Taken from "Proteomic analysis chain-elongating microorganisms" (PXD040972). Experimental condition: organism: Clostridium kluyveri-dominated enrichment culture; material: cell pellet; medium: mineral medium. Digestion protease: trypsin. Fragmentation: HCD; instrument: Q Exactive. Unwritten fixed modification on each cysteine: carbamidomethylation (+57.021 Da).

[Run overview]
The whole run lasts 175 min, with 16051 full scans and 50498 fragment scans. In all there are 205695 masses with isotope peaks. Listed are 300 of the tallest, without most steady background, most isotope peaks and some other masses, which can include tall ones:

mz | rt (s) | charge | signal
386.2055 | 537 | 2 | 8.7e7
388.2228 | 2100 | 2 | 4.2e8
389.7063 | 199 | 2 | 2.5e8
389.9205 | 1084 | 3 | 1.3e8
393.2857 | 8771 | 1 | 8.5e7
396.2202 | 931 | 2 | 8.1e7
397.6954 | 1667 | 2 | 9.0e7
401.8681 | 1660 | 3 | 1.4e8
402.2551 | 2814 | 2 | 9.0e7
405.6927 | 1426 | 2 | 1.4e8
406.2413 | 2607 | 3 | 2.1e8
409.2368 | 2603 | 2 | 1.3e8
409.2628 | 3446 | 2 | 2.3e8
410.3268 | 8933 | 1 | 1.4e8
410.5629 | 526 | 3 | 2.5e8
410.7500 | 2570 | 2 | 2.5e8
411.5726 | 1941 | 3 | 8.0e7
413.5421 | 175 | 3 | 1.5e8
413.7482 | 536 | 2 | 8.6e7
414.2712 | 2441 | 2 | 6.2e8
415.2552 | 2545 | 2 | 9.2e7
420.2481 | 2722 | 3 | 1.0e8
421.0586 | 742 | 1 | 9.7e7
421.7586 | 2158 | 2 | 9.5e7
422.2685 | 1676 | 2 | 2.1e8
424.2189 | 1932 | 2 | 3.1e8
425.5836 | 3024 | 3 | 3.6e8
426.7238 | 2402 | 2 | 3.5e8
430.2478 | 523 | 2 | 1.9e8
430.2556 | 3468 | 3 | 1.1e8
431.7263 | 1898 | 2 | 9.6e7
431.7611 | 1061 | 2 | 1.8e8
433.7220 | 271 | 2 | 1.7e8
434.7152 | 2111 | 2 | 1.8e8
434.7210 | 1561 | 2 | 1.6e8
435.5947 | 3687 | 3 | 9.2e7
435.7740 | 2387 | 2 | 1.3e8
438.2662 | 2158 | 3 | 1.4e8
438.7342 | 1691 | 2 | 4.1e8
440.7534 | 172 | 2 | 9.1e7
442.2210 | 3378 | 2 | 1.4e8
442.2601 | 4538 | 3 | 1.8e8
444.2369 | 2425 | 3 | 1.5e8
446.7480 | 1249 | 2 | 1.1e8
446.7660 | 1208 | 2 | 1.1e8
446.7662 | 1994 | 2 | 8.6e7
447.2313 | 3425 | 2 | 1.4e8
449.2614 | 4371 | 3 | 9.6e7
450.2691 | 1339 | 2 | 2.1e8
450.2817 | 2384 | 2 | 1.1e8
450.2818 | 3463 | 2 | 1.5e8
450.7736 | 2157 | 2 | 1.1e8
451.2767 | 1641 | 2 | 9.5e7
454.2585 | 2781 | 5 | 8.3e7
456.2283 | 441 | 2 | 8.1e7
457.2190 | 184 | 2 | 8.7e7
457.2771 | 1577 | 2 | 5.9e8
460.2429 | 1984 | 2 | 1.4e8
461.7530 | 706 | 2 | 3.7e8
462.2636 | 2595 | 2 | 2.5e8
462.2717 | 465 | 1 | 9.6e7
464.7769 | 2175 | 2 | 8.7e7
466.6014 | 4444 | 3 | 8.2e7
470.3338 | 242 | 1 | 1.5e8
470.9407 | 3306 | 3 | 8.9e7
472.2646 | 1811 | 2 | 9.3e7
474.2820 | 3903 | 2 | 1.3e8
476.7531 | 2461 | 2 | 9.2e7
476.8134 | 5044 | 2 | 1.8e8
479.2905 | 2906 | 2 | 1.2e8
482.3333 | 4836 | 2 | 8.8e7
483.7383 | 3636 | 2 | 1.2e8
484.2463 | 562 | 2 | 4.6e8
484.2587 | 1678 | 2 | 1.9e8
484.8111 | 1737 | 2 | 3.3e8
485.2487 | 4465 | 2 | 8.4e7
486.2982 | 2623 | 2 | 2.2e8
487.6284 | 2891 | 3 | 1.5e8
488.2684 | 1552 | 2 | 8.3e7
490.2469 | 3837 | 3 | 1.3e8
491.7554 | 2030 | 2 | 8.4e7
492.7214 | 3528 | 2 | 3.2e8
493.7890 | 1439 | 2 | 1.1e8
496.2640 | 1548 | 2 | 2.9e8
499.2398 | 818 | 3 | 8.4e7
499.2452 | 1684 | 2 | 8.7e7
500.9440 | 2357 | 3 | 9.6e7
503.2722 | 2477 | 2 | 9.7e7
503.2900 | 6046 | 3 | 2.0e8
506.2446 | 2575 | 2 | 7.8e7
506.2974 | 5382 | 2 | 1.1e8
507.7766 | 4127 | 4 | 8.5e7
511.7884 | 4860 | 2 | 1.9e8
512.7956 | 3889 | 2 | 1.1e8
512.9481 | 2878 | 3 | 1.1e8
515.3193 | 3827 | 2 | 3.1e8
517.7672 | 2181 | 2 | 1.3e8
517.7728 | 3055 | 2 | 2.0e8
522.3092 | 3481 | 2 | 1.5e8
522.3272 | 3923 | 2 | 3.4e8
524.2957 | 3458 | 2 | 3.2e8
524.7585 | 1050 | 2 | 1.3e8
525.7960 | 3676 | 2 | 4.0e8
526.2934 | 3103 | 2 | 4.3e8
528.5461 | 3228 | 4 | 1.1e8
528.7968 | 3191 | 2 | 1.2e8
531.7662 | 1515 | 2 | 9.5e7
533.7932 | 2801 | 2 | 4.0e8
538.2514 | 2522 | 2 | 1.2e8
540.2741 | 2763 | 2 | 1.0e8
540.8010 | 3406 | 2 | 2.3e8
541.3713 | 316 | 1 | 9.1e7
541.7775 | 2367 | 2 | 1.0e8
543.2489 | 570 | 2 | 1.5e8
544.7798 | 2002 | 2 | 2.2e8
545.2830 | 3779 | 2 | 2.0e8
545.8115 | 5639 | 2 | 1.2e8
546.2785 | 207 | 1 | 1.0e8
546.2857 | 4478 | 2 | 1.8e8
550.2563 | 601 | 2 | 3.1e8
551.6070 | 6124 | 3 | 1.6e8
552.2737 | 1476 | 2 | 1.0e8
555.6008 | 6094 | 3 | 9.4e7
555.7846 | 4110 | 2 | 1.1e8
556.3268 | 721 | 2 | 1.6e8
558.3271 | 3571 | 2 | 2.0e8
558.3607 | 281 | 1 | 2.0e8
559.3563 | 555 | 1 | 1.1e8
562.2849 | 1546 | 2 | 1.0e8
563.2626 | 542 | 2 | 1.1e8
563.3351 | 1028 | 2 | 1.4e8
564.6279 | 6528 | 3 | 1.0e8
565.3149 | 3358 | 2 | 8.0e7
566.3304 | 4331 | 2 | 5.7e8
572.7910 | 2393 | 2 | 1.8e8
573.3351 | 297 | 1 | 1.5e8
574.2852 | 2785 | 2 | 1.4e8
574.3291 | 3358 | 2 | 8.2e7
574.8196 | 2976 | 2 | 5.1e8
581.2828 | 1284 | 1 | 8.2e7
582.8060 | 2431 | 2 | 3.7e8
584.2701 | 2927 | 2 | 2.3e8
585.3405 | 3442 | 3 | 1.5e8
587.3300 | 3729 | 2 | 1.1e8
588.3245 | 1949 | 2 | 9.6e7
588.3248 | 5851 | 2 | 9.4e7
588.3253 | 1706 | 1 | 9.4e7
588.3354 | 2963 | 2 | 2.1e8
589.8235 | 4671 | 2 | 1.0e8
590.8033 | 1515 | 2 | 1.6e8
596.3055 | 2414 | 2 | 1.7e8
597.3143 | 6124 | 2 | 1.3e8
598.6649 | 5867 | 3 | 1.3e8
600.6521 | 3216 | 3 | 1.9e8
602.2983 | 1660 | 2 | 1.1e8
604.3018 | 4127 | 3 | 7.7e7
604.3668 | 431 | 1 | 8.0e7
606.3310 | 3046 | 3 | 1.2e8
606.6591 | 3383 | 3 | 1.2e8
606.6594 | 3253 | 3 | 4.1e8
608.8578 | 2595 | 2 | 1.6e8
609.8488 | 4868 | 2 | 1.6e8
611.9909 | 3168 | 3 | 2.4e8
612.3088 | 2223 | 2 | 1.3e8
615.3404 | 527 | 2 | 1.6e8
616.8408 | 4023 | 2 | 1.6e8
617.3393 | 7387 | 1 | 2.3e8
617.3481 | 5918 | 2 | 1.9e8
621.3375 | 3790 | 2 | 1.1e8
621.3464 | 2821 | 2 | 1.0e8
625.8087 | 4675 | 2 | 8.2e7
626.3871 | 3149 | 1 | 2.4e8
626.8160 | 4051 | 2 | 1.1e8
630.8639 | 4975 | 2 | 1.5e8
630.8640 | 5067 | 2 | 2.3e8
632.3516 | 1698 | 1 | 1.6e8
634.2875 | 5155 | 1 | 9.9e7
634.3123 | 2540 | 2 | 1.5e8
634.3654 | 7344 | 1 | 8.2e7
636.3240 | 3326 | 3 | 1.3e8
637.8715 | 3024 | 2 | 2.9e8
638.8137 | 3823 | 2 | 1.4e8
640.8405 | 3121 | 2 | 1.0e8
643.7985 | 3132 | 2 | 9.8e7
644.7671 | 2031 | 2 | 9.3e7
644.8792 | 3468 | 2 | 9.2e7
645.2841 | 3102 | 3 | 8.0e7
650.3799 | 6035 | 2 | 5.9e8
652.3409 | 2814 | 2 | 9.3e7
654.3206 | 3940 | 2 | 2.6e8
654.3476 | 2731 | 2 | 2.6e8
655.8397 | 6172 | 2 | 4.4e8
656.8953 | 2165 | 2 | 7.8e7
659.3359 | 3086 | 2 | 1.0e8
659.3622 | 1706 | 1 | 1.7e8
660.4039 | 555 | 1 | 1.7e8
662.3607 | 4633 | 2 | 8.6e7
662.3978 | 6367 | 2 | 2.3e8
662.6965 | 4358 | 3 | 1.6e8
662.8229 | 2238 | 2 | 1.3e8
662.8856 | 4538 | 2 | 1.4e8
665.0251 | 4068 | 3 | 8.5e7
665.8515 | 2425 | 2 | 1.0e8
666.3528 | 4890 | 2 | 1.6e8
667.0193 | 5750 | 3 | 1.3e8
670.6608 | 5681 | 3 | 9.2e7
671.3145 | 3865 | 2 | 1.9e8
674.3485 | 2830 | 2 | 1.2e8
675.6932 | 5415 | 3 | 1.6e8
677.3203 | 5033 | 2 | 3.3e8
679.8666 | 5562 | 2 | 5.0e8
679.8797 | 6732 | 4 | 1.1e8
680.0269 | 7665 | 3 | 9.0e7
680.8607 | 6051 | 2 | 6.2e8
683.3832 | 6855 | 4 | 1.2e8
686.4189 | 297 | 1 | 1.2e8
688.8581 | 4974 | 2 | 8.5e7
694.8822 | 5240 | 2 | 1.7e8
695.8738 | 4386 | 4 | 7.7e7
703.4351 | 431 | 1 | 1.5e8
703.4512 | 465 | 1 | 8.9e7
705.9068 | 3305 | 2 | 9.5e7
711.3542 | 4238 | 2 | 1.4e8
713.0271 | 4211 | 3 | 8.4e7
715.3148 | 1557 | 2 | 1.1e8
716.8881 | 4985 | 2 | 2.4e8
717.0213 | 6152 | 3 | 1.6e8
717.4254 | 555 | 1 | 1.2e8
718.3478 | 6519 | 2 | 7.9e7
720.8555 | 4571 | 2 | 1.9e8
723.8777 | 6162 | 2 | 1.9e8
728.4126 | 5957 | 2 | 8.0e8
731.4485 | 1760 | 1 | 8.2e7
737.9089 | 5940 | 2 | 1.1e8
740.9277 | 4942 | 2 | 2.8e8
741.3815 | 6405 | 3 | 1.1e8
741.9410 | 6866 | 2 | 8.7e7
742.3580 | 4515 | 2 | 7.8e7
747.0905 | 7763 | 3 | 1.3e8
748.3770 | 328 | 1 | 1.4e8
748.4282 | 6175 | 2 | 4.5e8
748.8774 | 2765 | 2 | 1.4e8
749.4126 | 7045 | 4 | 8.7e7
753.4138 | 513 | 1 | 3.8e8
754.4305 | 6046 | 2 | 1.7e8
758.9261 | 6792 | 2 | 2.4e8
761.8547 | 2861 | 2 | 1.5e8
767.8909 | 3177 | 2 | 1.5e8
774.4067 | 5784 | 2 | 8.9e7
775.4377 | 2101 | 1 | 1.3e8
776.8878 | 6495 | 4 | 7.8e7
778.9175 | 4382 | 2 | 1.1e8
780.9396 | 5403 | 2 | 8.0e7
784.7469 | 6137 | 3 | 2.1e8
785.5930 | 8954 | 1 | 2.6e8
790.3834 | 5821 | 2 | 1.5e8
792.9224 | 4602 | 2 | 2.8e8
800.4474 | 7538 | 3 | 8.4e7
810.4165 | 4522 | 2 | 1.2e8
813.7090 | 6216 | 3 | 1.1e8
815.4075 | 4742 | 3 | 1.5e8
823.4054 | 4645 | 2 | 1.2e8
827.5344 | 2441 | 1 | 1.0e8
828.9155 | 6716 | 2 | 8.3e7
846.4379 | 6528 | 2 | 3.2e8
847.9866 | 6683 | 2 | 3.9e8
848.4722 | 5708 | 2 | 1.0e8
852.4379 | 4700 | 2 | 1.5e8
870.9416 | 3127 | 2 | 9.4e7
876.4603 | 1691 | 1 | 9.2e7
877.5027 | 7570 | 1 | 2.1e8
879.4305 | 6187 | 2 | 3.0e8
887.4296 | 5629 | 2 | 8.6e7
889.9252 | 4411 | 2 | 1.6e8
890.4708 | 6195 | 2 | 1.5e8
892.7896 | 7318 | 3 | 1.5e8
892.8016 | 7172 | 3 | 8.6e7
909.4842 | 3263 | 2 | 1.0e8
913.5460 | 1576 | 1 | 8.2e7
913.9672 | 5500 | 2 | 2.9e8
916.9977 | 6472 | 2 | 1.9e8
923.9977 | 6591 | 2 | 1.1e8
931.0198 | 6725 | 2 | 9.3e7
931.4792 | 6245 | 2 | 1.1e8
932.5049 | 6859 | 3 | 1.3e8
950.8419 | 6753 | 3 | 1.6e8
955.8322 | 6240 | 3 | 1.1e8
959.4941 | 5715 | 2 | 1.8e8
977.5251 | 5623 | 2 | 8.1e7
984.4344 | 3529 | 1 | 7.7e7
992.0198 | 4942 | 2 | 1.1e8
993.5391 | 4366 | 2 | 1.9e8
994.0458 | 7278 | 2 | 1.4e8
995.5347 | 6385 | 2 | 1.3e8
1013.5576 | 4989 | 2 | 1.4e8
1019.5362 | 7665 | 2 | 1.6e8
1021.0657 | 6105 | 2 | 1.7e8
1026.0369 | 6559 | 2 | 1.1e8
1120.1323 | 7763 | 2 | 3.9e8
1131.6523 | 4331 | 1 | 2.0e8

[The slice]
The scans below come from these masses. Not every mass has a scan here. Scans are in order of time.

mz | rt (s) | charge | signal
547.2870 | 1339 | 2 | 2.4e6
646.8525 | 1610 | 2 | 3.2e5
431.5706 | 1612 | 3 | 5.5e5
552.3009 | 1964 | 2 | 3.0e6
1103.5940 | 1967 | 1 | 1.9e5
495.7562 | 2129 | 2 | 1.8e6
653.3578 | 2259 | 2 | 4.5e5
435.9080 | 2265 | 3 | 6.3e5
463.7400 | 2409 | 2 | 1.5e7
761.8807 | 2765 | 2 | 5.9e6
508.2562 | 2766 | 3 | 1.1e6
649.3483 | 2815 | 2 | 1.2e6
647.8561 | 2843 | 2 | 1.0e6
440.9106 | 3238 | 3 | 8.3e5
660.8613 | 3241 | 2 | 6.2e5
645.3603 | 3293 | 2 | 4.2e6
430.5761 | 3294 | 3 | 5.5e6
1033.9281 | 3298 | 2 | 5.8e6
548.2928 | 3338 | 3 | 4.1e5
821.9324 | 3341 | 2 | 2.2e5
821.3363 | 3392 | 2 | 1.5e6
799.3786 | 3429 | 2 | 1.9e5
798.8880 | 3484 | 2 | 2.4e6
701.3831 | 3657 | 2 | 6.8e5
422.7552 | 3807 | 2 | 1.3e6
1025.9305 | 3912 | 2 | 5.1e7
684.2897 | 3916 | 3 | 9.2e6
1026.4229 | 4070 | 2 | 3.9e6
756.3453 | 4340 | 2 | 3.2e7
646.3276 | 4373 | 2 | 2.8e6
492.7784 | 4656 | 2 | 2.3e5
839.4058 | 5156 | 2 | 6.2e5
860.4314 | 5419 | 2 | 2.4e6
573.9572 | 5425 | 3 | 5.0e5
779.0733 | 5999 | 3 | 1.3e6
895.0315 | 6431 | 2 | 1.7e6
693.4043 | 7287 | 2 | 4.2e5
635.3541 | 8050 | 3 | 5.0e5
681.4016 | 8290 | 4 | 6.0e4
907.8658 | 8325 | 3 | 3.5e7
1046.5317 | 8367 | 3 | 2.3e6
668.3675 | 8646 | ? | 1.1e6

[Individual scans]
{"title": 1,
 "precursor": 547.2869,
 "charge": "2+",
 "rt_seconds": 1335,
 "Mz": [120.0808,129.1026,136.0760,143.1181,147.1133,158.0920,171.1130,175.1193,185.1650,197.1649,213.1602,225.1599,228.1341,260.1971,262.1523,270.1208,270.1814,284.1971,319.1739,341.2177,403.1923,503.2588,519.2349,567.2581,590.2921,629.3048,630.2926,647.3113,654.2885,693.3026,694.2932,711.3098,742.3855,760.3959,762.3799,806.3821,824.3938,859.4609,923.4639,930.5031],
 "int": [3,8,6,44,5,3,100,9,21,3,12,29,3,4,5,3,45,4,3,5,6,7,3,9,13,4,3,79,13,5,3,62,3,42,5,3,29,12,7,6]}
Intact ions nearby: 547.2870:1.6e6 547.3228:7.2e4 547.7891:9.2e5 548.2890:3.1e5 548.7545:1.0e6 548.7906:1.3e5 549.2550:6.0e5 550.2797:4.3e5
Interpretation: VAVLGSGTM(ox)SR - firm
What each peak is: 143.1181 a2, 158.0920 y1-NH3, 171.1130 b2, 175.1193 y1, 185.1650 internal VL-CO, 213.1602 internal VL, 262.1523 y2, 270.1814 b3, 284.1971 internal AVL, 341.2177 internal AVLG, 503.2588 y5-CH4SO, 567.2581 y5, 590.2921 y6-CH4SO, 647.3113 y7-CH4SO, 654.2885 y6, 693.3026 y7-H2O, 711.3098 y7, 760.3959 y8-CH4SO, 806.3821 y8-H2O, 824.3938 y8, 859.4609 y9-CH4SO, 923.4639 y9, 930.5031 y10-CH4SO

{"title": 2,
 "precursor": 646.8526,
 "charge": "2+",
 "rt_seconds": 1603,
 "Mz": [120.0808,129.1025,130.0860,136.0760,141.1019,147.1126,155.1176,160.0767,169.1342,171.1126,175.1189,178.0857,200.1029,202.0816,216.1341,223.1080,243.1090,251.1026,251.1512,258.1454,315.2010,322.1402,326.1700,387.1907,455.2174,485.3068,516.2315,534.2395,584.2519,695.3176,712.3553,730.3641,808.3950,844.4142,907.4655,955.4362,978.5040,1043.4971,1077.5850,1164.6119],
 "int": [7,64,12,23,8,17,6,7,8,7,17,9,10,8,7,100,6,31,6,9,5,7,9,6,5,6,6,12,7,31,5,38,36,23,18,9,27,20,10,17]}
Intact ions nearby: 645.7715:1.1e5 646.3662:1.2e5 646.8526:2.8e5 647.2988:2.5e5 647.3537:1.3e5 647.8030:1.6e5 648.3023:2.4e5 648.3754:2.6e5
Interpretation: KSVAVLGSGTMSR - firm
What each peak is: 175.1189 y1, 202.0816 internal GSG, 216.1341 b2, 258.1454 internal SVA, 315.2010 b3, 485.3068 b5, 534.2395 y5-NH3, 695.3176 y7, 808.3950 y8, 907.4655 y9, 978.5040 y10, 1077.5850 y11, 1164.6119 y12

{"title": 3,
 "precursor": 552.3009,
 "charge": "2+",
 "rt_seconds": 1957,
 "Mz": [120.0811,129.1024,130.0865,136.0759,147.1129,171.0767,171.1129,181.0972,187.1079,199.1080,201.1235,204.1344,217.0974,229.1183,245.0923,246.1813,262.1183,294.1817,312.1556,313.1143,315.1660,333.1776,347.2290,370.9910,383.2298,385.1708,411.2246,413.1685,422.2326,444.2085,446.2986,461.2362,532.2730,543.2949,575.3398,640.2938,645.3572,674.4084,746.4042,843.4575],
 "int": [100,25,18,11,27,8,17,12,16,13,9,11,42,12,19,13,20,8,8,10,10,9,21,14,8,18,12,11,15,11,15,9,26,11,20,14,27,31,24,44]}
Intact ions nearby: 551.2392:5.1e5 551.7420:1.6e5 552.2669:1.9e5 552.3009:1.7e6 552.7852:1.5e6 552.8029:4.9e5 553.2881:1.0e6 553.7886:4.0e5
Interpretation: QSDVVEVTVK - firm
What each peak is: 129.1024 y1-H2O, 130.0865 y1-NH3, 147.1129 y1, 246.1813 y2, 313.1143 b3-H2O, 347.2290 y3, 413.1685 b4-NH3, 446.2986 y4, 543.2949 precursor-H2O^2+, 575.3398 y5, 640.2938 b6-H2O, 674.4084 y6

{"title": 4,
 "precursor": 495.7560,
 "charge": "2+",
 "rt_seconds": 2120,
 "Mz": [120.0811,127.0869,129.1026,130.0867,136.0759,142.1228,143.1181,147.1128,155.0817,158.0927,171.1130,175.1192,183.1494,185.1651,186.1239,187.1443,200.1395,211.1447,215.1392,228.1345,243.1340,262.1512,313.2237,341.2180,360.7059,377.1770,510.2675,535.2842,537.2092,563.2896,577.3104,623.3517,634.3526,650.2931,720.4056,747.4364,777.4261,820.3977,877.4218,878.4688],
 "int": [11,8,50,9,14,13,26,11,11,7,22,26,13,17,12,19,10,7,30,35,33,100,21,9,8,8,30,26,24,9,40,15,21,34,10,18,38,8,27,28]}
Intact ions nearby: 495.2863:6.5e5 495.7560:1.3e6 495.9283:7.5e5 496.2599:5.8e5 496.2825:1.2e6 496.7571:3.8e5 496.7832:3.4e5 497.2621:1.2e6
Interpretation: LGGIICN(deam)SR - firm
What each peak is: 143.1181 a2, 158.0927 y1-NH3, 171.1130 b2, 175.1192 y1, 200.1395 a3, 228.1345 b3, 262.1512 y2, 313.2237 a4, 341.2180 b4, 377.1770 y3, 537.2092 y4, 650.2931 y5, 820.3977 y7, 877.4218 y8

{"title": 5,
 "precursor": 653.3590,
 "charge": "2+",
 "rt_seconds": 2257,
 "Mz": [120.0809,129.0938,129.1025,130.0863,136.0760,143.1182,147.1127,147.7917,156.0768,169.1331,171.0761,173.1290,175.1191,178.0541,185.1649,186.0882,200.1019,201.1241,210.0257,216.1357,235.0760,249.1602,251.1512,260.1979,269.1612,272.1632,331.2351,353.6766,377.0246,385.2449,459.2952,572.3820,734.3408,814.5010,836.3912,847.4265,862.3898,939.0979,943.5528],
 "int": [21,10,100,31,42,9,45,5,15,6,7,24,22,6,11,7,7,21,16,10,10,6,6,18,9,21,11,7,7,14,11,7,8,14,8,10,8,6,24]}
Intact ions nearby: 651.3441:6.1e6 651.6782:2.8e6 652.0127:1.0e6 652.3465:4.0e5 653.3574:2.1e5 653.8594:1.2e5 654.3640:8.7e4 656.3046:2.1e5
Interpretation: M(ox)SKEEIIQAIK - firm
What each peak is: 129.1025 y1-H2O, 130.0863 y1-NH3, 147.1127 y1, 171.0761 b2-CH4SO, 235.0760 b2, 260.1979 y2, 331.2351 y3, 459.2952 y4, 572.3820 y5, 734.3408 b6, 814.5010 y7, 847.4265 b7, 943.5528 y8

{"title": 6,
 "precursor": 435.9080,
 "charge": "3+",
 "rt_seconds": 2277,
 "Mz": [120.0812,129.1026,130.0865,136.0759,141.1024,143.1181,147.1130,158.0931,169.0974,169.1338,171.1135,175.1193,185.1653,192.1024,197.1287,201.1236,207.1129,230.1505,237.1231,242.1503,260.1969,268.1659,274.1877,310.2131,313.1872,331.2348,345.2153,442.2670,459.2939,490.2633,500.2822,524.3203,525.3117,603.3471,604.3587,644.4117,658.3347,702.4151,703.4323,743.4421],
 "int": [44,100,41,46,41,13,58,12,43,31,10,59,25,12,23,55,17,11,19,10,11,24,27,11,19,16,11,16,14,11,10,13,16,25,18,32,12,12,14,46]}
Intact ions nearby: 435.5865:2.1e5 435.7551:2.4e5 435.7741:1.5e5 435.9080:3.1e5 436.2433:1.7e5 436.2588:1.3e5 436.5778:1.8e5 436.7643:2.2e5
Same neutral mass as scan 5, in a different charge state and at about the same time. Shared peaks include that scan's y1, y2, y3 and y4.
Interpretation: M(ox)SKEEIIQAIK - good
What each peak is: 129.1026 y1-H2O, 130.0865 y1-NH3, 147.1130 y1, 230.1505 y4^2+, 260.1969 y2, 331.2348 y3, 442.2670 y4-NH3, 459.2939 y4

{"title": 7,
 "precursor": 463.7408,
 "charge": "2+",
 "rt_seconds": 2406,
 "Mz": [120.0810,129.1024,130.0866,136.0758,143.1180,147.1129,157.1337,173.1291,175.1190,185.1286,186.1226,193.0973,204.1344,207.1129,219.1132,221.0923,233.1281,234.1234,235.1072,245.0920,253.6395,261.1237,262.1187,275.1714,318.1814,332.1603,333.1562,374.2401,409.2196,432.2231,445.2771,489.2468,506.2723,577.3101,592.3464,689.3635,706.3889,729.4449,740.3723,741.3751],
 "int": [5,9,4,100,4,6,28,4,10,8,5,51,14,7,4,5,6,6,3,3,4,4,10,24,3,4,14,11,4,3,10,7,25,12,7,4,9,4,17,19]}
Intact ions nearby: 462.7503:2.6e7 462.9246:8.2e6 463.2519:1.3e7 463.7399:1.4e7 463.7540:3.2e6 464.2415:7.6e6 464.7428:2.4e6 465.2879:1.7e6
Interpretation: GYNFAVAGK - firm
What each peak is: 120.0810 F immonium, 129.1024 y1-H2O, 130.0866 y1-NH3, 136.0758 Y immonium, 147.1129 y1, 186.1226 y2-H2O, 193.0973 a2, 204.1344 y2, 219.1132 internal FA, 221.0923 b2, 234.1234 internal NF-CO, 262.1187 internal NF, 275.1714 y3, 318.1814 internal FAV, 333.1562 internal NFA, 374.2401 y4, 432.2231 internal NFAV, 445.2771 y5, 592.3464 y6, 689.3635 y7-NH3, 706.3889 y7
Probably co-isolated: ALYAPYAR/2 at m/z 462.75, with 175.1190 y1, 185.1286 b2, 409.2196 y3, 506.2723 y4, 577.3101 y5, 740.3723 y6

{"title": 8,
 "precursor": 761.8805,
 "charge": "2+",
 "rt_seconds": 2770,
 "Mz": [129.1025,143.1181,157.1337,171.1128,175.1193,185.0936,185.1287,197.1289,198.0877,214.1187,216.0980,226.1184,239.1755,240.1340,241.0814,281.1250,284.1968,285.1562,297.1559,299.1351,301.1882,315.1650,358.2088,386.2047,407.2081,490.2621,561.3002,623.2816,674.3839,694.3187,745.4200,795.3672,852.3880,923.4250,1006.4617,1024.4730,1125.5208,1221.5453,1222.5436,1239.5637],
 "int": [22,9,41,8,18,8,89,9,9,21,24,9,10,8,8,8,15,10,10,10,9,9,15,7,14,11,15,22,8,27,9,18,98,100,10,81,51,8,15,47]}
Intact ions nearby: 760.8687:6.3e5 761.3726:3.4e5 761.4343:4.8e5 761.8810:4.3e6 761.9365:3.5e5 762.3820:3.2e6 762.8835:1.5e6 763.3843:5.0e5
Interpretation: LAVNTTAGTASEMTR - firm
What each peak is: 143.1181 internal AV-CO, 157.1337 a2, 171.1128 internal AV, 175.1193 y1, 185.1287 b2, 198.0877 internal NT-H2O, 214.1187 internal VN, 216.0980 internal NT, 284.1968 b3, 285.1562 internal AVN, 297.1559 internal VNT-H2O, 315.1650 internal VNT, 386.2047 internal AVNT, 407.2081 y3, 623.2816 y5, 694.3187 y6, 795.3672 y7, 852.3880 y8, 923.4250 y9, 1006.4617 y10-H2O, 1024.4730 y10, 1125.5208 y11, 1221.5453 y12-H2O, 1222.5436 y12-NH3, 1239.5637 y12

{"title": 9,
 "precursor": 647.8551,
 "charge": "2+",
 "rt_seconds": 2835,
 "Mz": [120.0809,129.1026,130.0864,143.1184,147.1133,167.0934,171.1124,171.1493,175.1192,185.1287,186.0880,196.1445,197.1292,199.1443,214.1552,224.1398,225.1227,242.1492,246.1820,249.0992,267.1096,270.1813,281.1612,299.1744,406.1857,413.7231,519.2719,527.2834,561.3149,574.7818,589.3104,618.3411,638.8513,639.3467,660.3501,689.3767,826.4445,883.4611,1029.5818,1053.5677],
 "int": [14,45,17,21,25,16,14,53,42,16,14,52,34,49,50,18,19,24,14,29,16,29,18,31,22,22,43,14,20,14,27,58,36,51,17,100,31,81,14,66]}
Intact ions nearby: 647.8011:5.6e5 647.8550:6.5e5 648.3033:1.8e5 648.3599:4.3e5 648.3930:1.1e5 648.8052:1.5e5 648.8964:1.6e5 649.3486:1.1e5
Interpretation: QLGLGHAVLCAR - firm
What each peak is: 143.1184 internal LG-CO, 171.1124 internal LG, 175.1192 y1, 214.1552 a2, 224.1398 b2-H2O, 225.1227 b2-NH3, 242.1492 b2, 281.1612 b3-H2O, 299.1744 b3, 406.1857 y3, 413.7231 y7^2+, 519.2719 y4, 527.2834 y10^2+, 589.3104 b6-NH3, 618.3411 y5, 638.8513 precursor-H2O^2+, 639.3467 precursor-NH3^2+, 660.3501 b7-NH3, 689.3767 y6, 826.4445 y7, 883.4611 y8, 1053.5677 y10

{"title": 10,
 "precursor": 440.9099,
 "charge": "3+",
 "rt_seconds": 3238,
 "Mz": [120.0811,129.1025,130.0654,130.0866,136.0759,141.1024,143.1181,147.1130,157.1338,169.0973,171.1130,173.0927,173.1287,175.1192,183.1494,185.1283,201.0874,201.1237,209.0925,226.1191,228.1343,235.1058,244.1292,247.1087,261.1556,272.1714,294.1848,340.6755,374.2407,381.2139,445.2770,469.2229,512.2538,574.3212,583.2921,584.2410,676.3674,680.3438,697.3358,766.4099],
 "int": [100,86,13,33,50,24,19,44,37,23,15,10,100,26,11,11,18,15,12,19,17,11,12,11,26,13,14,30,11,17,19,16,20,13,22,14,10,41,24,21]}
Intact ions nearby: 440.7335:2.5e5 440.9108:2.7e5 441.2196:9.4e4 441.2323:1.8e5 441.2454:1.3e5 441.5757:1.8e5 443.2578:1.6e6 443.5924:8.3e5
Interpretation: KLEFSAAEALNK - firm
What each peak is: 120.0811 F immonium, 129.1025 y1-H2O, 130.0866 y1-NH3, 147.1130 y1, 244.1292 y2-NH3, 261.1556 y2, 374.2407 y3, 445.2770 y4, 574.3212 y5, 676.3674 b6

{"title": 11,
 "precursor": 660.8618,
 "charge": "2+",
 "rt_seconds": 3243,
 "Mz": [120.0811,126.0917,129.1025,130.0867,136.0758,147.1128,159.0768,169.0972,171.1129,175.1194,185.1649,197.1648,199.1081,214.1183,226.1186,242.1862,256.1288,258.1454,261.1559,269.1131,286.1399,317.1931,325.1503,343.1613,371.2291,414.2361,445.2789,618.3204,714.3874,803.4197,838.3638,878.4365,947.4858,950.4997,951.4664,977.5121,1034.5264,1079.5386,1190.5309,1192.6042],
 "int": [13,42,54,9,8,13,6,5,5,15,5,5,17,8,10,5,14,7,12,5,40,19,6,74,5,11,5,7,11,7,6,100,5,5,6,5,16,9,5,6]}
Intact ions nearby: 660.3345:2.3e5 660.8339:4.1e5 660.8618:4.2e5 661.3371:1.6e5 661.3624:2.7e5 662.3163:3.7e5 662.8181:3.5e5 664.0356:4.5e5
The same neutral mass as scan 10, in a different charge state and at about the same time. Recurring here: scan 10's y1, y2 and y4.
Interpretation: KLEFSAAEALNK - firm
What each peak is: 120.0811 F immonium, 129.1025 y1-H2O, 130.0867 y1-NH3, 147.1128 y1, 242.1862 b2, 261.1559 y2, 371.2291 b3, 445.2789 y4, 803.4197 y8, 947.4858 b9, 950.4997 y9, 1079.5386 y10

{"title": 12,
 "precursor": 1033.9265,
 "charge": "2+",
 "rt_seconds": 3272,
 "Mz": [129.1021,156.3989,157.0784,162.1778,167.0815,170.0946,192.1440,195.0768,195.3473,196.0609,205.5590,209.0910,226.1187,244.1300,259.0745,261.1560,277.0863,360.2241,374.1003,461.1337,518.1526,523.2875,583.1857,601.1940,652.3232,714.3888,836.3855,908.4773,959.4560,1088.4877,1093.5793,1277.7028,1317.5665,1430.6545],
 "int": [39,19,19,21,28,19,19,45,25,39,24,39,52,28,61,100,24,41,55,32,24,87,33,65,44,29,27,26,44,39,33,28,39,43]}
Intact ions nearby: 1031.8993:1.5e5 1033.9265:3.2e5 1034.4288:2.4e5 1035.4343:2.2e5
Interpretation: EM(ox)DSGTLNDEGSYEYVNK - firm
What each peak is: 129.1021 y1-H2O, 244.1300 y2-NH3, 259.0745 b2-H2O, 261.1560 y2, 277.0863 b2, 360.2241 y3, 374.1003 b3-H2O, 461.1337 b4-H2O, 518.1526 b5-H2O, 523.2875 y4, 652.3232 y5, 959.4560 y8, 1088.4877 y9, 1317.5665 y11, 1430.6545 y12

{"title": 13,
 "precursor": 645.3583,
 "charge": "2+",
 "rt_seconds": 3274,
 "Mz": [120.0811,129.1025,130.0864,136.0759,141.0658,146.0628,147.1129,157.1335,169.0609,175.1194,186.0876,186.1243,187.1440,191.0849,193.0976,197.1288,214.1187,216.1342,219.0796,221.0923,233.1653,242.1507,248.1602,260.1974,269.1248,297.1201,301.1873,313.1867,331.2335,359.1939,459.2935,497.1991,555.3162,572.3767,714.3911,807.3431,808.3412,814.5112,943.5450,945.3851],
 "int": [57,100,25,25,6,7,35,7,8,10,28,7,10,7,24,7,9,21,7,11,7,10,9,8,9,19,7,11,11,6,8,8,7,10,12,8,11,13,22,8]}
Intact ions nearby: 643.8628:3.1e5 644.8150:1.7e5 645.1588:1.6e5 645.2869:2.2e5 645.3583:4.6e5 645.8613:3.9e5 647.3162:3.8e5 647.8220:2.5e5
Against scan 6, the neutral mass is about 16.00 Da lighter. Recurring here: scan 6's y1, y2, y3 and y4.
Interpretation: MSKEEIIQAIK - firm
What each peak is: 129.1025 y1-H2O, 130.0864 y1-NH3, 147.1129 y1, 191.0849 a2, 219.0796 b2, 260.1974 y2, 313.1867 internal IQA, 331.2335 y3, 459.2935 y4, 572.3767 y5, 814.5112 y7, 943.5450 y8

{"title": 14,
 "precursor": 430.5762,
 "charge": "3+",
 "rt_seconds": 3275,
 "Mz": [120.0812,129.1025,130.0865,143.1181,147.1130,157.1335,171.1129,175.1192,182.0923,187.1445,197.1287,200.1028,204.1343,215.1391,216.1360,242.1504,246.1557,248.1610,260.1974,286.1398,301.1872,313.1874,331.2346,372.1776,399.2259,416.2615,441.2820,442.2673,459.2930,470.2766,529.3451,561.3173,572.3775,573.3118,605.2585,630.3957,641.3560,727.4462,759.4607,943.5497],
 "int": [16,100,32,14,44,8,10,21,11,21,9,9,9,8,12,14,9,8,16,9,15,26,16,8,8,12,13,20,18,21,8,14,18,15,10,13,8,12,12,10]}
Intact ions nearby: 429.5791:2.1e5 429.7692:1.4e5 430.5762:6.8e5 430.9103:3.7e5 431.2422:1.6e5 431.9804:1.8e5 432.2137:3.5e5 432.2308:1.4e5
The same neutral mass as scan 13, at another charge and at about the same time. The peaks in common include that scan's y1, y2, y3, y4, y5 and y8.
Interpretation: MSKEEIIQAIK - firm
What each peak is: 129.1025 y1-H2O, 130.0865 y1-NH3, 147.1130 y1, 260.1974 y2, 313.1874 internal IQA, 331.2346 y3, 372.1776 internal EEI, 441.2820 y4-H2O, 442.2673 y4-NH3, 459.2930 y4, 572.3775 y5, 605.2585 b5, 943.5497 y8

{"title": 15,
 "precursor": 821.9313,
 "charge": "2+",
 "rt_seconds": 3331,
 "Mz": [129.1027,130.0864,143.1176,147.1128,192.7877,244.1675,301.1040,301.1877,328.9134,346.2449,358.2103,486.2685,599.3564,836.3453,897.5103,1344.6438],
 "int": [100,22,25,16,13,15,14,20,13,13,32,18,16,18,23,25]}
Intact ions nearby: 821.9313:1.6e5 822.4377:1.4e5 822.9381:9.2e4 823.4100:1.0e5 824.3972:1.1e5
Interpretation: GIKDCTAANLLQGGPK - firm
What each peak is: 129.1027 y1-H2O, 130.0864 y1-NH3, 143.1176 a2, 147.1128 y1, 244.1675 y2, 301.1877 y3, 358.2103 y4, 486.2685 y5, 599.3564 y6, 897.5103 y9, 1344.6438 y13

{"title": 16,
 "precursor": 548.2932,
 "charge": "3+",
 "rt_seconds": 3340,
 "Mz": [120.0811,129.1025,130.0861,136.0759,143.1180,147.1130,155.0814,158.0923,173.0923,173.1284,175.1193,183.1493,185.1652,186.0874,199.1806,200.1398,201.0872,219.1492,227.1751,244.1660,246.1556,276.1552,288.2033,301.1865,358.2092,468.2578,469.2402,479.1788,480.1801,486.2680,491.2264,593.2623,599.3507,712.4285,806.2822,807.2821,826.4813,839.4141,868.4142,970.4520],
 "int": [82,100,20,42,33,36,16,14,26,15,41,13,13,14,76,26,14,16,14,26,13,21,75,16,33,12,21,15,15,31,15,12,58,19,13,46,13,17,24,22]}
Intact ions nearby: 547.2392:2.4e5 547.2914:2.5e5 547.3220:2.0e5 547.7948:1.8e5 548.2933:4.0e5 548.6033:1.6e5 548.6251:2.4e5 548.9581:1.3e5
The same neutral mass as scan 15, at another charge and at about the same time. Shared peaks include scan 15's y1, y2, y3, y4, y5 and y6.
Interpretation: GIKDCTAANLLQGGPK - firm
What each peak is: 129.1025 y1-H2O, 130.0861 y1-NH3, 143.1180 a2, 147.1130 y1, 244.1660 y2, 301.1865 y3, 358.2092 y4, 469.2402 y5-NH3, 486.2680 y5, 599.3507 y6, 826.4813 y8

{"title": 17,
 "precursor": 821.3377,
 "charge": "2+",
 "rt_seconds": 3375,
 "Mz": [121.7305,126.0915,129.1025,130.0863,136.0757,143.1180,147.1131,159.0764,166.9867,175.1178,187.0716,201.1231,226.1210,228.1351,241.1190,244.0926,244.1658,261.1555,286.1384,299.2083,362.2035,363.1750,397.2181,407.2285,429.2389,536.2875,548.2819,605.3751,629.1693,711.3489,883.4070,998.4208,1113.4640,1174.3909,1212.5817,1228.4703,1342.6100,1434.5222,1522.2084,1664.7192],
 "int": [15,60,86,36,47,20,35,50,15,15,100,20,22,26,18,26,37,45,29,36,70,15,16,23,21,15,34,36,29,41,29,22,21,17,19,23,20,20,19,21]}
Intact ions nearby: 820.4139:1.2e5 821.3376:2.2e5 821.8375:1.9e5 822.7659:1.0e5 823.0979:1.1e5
Interpretation: DAVQDDDGDYWTNK - firm
What each peak is: 129.1025 y1-H2O, 130.0863 y1-NH3, 136.0757 Y immonium, 147.1131 y1, 159.0764 a2, 187.0716 b2, 228.1351 internal VQ, 244.0926 internal QD, 261.1555 y2, 286.1384 b3, 362.2035 y3, 548.2819 y4, 711.3489 y5, 998.4208 y8, 1228.4703 y10

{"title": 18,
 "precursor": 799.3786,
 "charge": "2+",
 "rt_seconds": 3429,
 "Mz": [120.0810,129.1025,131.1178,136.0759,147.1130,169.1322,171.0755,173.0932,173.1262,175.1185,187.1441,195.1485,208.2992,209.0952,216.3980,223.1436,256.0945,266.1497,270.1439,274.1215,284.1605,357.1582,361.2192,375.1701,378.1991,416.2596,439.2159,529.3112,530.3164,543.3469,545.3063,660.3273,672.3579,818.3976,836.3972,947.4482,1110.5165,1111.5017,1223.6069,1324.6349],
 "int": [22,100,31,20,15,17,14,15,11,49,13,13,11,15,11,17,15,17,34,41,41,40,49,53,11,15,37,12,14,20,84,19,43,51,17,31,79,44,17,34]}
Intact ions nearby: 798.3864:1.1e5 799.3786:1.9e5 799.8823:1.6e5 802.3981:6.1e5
Interpretation: ICTIYEGTN(deam)EIQR - firm
What each peak is: 136.0759 Y immonium, 175.1185 y1, 274.1215 b2, 357.1582 b3-H2O, 375.1701 b3, 378.1991 internal TIY, 416.2596 y3, 545.3063 y4, 660.3273 y5, 818.3976 y7, 947.4482 y8, 1110.5165 y9, 1223.6069 y10, 1324.6349 y11

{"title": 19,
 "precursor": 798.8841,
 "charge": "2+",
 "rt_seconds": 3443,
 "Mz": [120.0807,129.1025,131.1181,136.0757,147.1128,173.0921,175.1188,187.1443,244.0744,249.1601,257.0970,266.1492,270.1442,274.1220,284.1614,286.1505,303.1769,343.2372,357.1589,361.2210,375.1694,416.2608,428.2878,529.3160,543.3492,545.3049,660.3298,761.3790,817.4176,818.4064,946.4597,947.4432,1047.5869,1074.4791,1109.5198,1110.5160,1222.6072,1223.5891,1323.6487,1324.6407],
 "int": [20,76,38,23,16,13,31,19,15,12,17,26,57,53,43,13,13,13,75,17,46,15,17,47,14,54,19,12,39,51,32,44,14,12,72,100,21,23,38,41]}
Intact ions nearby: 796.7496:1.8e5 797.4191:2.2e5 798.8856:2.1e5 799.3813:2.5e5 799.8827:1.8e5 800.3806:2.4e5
Compared with scan 18, the neutral mass is about 0.99 Da lighter. Shared peaks include that scan's b2, b3, y1, y3 and y4. Moved by the same mass: that scan's y7 to 817.4176, y8 to 946.4597, y9 to 1109.5198, y10 to 1222.6072, y11 to 1323.6487.
Interpretation: ICTIYEGTNEIQR - firm
What each peak is: 136.0757 Y immonium, 175.1188 y1, 274.1220 b2, 286.1505 y2-NH3, 303.1769 y2, 357.1589 b3-H2O, 375.1694 b3, 416.2608 y3, 545.3049 y4, 817.4176 y7, 946.4597 y8, 1109.5198 y9, 1222.6072 y10, 1323.6487 y11, 1324.6407 y11 13C

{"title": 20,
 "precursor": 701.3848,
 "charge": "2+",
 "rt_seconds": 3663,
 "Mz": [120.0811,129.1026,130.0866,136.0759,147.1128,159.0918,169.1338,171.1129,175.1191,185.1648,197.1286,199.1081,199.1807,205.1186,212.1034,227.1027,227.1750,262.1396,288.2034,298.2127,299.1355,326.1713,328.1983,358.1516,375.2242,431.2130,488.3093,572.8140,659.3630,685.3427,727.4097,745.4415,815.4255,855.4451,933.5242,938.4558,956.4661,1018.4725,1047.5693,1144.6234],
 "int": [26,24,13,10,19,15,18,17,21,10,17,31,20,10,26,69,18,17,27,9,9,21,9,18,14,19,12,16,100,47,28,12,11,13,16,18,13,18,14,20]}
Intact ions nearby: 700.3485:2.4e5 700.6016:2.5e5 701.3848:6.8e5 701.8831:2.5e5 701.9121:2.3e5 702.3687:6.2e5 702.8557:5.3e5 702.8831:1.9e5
Interpretation: SGLPNSTASVIIDK - firm
What each peak is: 129.1026 y1-H2O, 130.0866 y1-NH3, 147.1128 y1, 262.1396 y2, 375.2242 y3, 488.3093 y4, 572.8140 y11^2+, 745.4415 y7, 933.5242 y9, 1047.5693 y10, 1144.6234 y11

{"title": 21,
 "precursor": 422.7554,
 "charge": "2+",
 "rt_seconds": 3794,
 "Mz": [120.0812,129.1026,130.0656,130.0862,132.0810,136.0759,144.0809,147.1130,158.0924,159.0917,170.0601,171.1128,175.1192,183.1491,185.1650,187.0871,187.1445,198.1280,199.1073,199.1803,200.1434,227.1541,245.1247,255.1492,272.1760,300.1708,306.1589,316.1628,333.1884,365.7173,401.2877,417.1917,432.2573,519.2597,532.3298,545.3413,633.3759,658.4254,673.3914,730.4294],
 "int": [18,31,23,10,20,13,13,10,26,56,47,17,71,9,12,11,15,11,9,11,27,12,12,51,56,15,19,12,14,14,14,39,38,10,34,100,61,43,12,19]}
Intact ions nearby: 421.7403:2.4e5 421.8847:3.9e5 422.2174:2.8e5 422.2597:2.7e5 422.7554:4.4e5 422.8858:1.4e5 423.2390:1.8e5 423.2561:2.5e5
Interpretation: WLLVASR - firm
What each peak is: 158.0924 y1-NH3, 159.0917 W immonium, 171.1128 internal VA, 175.1192 y1, 245.1247 y2-NH3, 272.1760 a2, 300.1708 b2, 316.1628 y3-NH3, 333.1884 y3, 432.2573 y4, 545.3413 y5, 658.4254 y6

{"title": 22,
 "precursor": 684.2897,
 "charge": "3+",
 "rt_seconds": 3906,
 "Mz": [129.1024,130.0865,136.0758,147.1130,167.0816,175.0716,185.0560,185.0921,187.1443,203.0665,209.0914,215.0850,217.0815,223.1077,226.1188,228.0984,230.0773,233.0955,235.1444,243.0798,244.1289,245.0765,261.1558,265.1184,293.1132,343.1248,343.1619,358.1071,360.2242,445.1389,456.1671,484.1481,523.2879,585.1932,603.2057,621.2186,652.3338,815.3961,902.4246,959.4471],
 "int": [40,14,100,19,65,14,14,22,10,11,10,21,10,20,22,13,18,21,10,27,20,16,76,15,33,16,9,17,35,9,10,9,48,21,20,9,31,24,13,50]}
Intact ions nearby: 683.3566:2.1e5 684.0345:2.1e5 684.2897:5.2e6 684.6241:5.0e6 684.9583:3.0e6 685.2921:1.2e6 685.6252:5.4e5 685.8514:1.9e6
Compared with scan 12, this peptide measures about 15.99 Da lighter. The peaks in common include scan 12's y2, y3, y4, y5 and y8.
Interpretation: EMDSGTLNDEGSYEYVNK - firm
What each peak is: 129.1024 y1-H2O, 130.0865 y1-NH3, 136.0758 Y immonium, 147.1130 y1, 175.0716 internal DS-CO, 185.0560 internal DS-H2O, 203.0665 internal DS, 217.0815 internal DE-CO, 230.0773 internal ND, 233.0955 a2, 243.0798 b2-H2O, 244.1289 y2-NH3, 245.0765 internal DE, 261.1558 y2, 265.1184 internal YE-CO, 293.1132 internal YE, 343.1619 internal LND, 358.1071 b3-H2O, 360.2242 y3, 445.1389 b4-H2O, 523.2879 y4, 603.2057 b6-H2O, 621.2186 b6, 652.3338 y5, 815.3961 y6, 902.4246 y7, 959.4471 y8

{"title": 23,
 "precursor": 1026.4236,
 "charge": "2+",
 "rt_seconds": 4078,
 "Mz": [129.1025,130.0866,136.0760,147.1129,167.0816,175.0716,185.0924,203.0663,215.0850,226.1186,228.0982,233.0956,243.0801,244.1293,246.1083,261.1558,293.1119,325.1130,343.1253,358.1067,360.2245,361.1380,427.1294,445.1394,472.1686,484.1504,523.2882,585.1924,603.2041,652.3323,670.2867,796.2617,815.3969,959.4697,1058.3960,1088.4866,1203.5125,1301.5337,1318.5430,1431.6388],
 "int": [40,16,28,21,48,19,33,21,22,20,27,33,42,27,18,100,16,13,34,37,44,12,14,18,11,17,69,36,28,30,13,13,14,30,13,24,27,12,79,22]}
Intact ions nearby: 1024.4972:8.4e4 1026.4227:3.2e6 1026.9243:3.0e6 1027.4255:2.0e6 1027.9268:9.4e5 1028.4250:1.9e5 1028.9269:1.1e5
Against scan 22, this peptide measures about 0.99 Da heavier. Shared peaks include that scan's y1, y2, y3, y4, y5 and y6.
Interpretation: EMDSGTLN(deam)DEGSYEYVNK - firm
What each peak is: 129.1025 y1-H2O, 130.0866 y1-NH3, 136.0760 Y immonium, 147.1129 y1, 175.0716 internal DS-CO, 203.0663 internal DS, 228.0982 internal SGT-H2O, 233.0956 a2, 243.0801 b2-H2O, 244.1293 y2-NH3, 246.1083 internal SGT, 261.1558 y2, 293.1119 internal YE, 358.1067 b3-H2O, 360.2245 y3, 361.1380 internal DSGT, 445.1394 b4-H2O, 523.2882 y4, 603.2041 b6-H2O, 652.3323 y5, 815.3969 y6, 1088.4866 y9, 1203.5125 y10, 1301.5337 y11-NH3, 1318.5430 y11, 1431.6388 y12

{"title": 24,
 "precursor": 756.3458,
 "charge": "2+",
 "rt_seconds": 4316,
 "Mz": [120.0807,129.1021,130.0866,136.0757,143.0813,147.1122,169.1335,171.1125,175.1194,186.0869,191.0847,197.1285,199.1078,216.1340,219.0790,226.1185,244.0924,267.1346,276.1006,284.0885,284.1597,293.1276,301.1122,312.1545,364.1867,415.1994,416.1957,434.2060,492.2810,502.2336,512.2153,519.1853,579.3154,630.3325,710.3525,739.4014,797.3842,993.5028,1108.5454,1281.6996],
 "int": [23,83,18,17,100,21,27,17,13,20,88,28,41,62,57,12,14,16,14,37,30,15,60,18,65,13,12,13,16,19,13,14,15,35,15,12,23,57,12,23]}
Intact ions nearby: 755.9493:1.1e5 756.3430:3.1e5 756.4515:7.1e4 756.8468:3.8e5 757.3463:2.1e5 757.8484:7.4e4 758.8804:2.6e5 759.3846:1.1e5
Interpretation: SMGQDPVSMSKPTF - firm
What each peak is: 120.0807 F immonium, 191.0847 a2, 219.0790 b2, 267.1346 y2, 276.1006 b3, 284.1597 internal PVS, 301.1122 internal GQD, 312.1545 internal DPV, 364.1867 y3, 415.1994 internal PVSM, 434.2060 internal SMSK, 492.2810 y4, 502.2336 internal PVSMS, 519.1853 b5, 579.3154 y5, 710.3525 y6, 797.3842 y7, 993.5028 y9

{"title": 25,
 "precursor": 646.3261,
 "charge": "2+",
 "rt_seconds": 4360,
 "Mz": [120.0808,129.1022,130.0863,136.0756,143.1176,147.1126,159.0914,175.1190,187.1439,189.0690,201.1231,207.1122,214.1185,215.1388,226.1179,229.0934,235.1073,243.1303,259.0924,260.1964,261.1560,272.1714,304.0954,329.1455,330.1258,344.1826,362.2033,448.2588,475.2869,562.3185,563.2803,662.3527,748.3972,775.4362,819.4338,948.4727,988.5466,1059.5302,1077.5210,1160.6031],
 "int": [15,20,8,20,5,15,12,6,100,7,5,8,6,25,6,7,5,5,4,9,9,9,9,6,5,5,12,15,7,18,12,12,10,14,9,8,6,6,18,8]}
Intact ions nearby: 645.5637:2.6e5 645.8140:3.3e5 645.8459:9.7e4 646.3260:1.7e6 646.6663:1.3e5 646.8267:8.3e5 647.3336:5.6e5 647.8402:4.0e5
Interpretation: TLEEAWSLTNK - good
What each peak is: 129.1022 y1-H2O, 130.0863 y1-NH3, 147.1126 y1, 159.0914 W immonium, 187.1439 a2, 201.1231 internal SL, 215.1388 b2, 259.0924 internal EE, 261.1560 y2, 344.1826 b3, 362.2033 y3, 475.2869 y4, 562.3185 y5, 748.3972 y6, 819.4338 y7, 948.4727 y8, 1077.5210 y9

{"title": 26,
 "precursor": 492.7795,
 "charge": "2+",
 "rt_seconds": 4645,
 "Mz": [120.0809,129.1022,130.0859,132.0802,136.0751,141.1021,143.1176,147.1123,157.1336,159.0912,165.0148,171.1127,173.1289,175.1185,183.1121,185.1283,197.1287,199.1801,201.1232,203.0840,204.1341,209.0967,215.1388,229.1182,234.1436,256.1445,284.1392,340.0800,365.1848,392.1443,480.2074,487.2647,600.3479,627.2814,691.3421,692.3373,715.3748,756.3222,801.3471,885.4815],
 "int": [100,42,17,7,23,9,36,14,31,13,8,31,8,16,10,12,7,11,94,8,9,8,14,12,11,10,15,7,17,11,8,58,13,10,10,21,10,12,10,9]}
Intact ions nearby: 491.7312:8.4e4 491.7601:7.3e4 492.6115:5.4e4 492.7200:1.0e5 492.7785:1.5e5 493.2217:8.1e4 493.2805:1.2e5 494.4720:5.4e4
Interpretation: VAVDLPWGK - firm
What each peak is: 129.1022 y1-H2O, 130.0859 y1-NH3, 143.1176 a2, 147.1123 y1, 159.0912 W immonium, 171.1127 b2, 204.1341 y2, 487.2647 y4, 600.3479 y5, 715.3748 y6, 885.4815 y8

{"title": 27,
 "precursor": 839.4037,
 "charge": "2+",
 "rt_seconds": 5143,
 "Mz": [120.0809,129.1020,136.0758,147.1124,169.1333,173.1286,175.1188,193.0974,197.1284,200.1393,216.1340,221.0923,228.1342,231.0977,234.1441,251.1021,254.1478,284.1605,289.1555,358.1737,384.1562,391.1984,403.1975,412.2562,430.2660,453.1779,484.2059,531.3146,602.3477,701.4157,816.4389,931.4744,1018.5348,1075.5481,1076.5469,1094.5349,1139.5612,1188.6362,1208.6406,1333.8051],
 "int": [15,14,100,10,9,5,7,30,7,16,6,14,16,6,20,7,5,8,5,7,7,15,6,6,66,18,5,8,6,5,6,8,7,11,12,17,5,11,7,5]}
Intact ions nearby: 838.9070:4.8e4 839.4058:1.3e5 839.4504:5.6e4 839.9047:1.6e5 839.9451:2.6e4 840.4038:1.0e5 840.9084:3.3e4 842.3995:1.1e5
Interpretation: GYYSIYDDVATPVSK - firm
What each peak is: 129.1020 y1-H2O, 136.0758 Y immonium, 147.1124 y1, 169.1333 internal PV-CO, 193.0974 a2, 197.1284 internal PV, 216.1340 y2-H2O, 221.0923 b2, 234.1441 y2, 251.1021 internal YS, 284.1605 internal PVS, 384.1562 b3, 412.2562 y4-H2O, 430.2660 y4, 453.1779 b4-H2O, 531.3146 y5, 602.3477 y6, 701.4157 y7, 816.4389 y8, 931.4744 y9, 1094.5349 y10

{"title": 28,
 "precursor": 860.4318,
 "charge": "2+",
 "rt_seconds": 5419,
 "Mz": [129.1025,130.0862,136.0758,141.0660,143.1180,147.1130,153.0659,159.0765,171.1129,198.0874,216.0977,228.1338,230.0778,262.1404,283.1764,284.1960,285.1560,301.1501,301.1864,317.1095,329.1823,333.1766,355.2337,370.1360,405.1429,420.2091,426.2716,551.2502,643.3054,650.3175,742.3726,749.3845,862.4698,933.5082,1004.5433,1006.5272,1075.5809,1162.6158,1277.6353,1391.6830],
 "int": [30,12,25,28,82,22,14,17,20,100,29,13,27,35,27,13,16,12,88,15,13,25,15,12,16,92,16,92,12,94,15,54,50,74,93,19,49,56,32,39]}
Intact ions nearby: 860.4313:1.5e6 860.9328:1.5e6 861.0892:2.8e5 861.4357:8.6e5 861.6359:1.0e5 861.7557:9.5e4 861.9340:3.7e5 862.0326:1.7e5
Interpretation: ASGINDAAAALVVM(ox)SADK - firm
What each peak is: 129.1025 y1-H2O, 130.0862 y1-NH3, 141.0660 b2-H2O, 147.1130 y1, 159.0765 b2, 198.0874 b3-H2O, 216.0977 b3, 262.1404 y2, 284.1960 internal ALV, 285.1560 internal GIN, 301.1864 a4, 329.1823 b4, 333.1766 y3, 355.2337 internal AALV, 420.2091 y4, 1162.6158 y12, 1277.6353 y13, 1391.6830 y14

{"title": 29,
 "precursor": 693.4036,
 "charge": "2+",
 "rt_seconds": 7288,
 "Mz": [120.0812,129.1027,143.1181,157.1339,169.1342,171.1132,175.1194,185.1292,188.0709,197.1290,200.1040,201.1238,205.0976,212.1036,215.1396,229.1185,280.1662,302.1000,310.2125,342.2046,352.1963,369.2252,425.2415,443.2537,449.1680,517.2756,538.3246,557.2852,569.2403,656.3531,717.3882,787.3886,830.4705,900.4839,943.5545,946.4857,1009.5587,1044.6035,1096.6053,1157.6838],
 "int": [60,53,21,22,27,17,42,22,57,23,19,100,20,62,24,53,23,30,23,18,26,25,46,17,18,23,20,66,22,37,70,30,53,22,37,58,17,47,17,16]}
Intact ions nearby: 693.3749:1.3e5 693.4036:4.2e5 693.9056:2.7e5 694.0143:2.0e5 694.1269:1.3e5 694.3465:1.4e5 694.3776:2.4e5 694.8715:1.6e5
Interpretation: DILTLISIVQDR - firm
What each peak is: 175.1194 y1, 201.1238 a2, 229.1185 b2, 342.2046 b3, 425.2415 b4-H2O, 443.2537 b4, 517.2756 y4, 538.3246 b5-H2O, 717.3882 y6, 830.4705 y7, 943.5545 y8, 1044.6035 y9, 1157.6838 y10

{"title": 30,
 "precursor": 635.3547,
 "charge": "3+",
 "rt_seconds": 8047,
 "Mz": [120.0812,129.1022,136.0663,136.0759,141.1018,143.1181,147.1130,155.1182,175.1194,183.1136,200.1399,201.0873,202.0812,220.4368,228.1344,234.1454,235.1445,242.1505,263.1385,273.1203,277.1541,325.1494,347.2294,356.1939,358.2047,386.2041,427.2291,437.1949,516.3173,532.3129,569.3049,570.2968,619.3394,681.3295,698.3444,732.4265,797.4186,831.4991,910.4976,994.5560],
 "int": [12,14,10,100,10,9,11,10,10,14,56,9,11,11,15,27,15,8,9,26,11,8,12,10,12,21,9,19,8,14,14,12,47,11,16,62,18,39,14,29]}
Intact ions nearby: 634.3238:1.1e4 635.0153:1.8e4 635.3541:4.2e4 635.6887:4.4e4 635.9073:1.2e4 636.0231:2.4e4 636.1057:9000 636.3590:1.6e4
Interpretation: NIQAAAEVLYVISNALSK - firm
What each peak is: 129.1022 y1-H2O, 136.0759 Y immonium, 147.1130 y1, 200.1399 a2, 201.0873 internal AE, 202.0812 internal SN, 228.1344 b2, 234.1454 y2, 235.1445 internal YV-CO, 242.1505 internal IQ, 263.1385 internal YV, 273.1203 internal SNA, 277.1541 internal LY, 347.2294 y3, 356.1939 b3, 358.2047 y7-NH3^2+, 386.2041 internal ISNA, 427.2291 b4, 532.3129 y5, 569.3049 b6, 619.3394 y6, 681.3295 b7-NH3, 698.3444 b7, 732.4265 y7, 797.4186 b8, 831.4991 y8, 910.4976 b9, 994.5560 y9

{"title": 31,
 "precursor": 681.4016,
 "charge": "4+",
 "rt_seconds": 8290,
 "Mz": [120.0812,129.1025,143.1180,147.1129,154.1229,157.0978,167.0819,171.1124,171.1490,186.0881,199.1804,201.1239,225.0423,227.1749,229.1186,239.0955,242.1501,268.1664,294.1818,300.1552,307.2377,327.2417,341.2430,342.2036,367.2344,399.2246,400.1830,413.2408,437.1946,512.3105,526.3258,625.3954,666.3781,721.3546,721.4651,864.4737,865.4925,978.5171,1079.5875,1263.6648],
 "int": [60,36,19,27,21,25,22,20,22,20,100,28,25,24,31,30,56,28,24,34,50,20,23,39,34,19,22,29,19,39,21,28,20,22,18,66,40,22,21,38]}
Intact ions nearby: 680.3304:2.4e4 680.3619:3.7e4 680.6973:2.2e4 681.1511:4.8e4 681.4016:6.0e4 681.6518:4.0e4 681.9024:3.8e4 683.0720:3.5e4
Interpretation: LIDIAVPLGVIAGLIPSTNPTSTAIFK isolated at M+1 - good
What each peak is: 120.0812 F immonium, 129.1025 y1-H2O, 147.1129 y1, 199.1804 a2, 227.1749 b2, 242.1501 internal IAG, 268.1664 internal AVP, 294.1818 y2, 300.1552 internal DIA, 342.2036 b3, 367.2344 internal VPLG, 399.2246 internal DIAV, 400.1830 internal PSTN, 413.2408 internal IDIA, 526.3258 b5, 625.3954 b6, 666.3781 y6, 864.4737 y8, 978.5171 y9, 1079.5875 y10, 1263.6648 y12

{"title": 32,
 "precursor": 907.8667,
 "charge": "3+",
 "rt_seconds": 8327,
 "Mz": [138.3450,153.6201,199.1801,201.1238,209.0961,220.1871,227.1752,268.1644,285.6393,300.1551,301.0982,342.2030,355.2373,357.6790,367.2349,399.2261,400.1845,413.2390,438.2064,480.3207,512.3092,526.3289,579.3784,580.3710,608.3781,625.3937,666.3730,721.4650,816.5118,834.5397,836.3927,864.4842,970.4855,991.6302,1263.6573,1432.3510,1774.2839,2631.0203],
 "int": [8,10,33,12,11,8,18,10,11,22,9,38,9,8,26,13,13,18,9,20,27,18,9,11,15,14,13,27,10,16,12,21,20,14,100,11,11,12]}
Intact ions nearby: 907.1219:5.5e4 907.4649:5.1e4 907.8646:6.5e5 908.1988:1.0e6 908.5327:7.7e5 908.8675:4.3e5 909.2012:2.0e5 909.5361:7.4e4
Interpretation: LIDIAVPLGVIAGLIPSTNPTSTAIFK - good
What each peak is: 199.1801 a2, 227.1752 b2, 268.1644 internal AVP, 300.1551 internal DIA, 342.2030 b3, 355.2373 internal IAGL, 367.2349 internal VPLG, 399.2261 internal DIAV, 400.1845 internal PSTN, 413.2390 internal IDIA, 480.3207 internal PLGVI, 526.3289 b5, 625.3937 b6, 666.3730 y6, 864.4842 y8, 991.6302 b10, 1263.6573 y12

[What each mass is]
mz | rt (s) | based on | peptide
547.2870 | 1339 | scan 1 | VAVLGSGTM(ox)SR
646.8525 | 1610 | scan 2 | KSVAVLGSGTMSR
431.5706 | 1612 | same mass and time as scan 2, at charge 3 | KSVAVLGSGTMSR
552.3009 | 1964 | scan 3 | QSDVVEVTVK
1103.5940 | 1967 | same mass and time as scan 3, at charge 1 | QSDVVEVTVK
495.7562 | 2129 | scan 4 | LGGIICN(deam)SR
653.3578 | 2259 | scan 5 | M(ox)SKEEIIQAIK
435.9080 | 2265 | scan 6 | M(ox)SKEEIIQAIK
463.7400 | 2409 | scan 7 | GYNFAVAGK
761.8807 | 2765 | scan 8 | LAVNTTAGTASEMTR
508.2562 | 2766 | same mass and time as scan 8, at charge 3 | LAVNTTAGTASEMTR
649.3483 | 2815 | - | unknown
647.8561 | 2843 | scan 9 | QLGLGHAVLCAR
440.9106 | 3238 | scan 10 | KLEFSAAEALNK
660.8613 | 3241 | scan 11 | KLEFSAAEALNK
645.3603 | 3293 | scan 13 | MSKEEIIQAIK
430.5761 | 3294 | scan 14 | MSKEEIIQAIK
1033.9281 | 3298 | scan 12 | EM(ox)DSGTLNDEGSYEYVNK
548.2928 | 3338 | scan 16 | GIKDCTAANLLQGGPK
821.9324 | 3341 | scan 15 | GIKDCTAANLLQGGPK
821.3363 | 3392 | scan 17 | DAVQDDDGDYWTNK
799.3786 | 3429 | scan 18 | ICTIYEGTN(deam)EIQR
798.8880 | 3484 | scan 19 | ICTIYEGTNEIQR
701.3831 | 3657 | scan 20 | SGLPNSTASVIIDK
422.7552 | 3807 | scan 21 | WLLVASR
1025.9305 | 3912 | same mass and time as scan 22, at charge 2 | EMDSGTLNDEGSYEYVNK
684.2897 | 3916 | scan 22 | EMDSGTLNDEGSYEYVNK
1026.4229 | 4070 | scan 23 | EMDSGTLN(deam)DEGSYEYVNK
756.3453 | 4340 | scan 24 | SMGQDPVSMSKPTF
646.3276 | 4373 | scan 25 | TLEEAWSLTNK
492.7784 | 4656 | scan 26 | VAVDLPWGK
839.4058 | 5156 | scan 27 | GYYSIYDDVATPVSK
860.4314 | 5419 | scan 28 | ASGINDAAAALVVM(ox)SADK
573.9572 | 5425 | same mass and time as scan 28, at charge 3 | ASGINDAAAALVVM(ox)SADK
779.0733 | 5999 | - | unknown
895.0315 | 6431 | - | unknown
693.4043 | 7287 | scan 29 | DILTLISIVQDR
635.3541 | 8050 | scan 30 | NIQAAAEVLYVISNALSK
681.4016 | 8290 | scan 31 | LIDIAVPLGVIAGLIPSTNPTSTAIFK isolated at M+1
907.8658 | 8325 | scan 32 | LIDIAVPLGVIAGLIPSTNPTSTAIFK
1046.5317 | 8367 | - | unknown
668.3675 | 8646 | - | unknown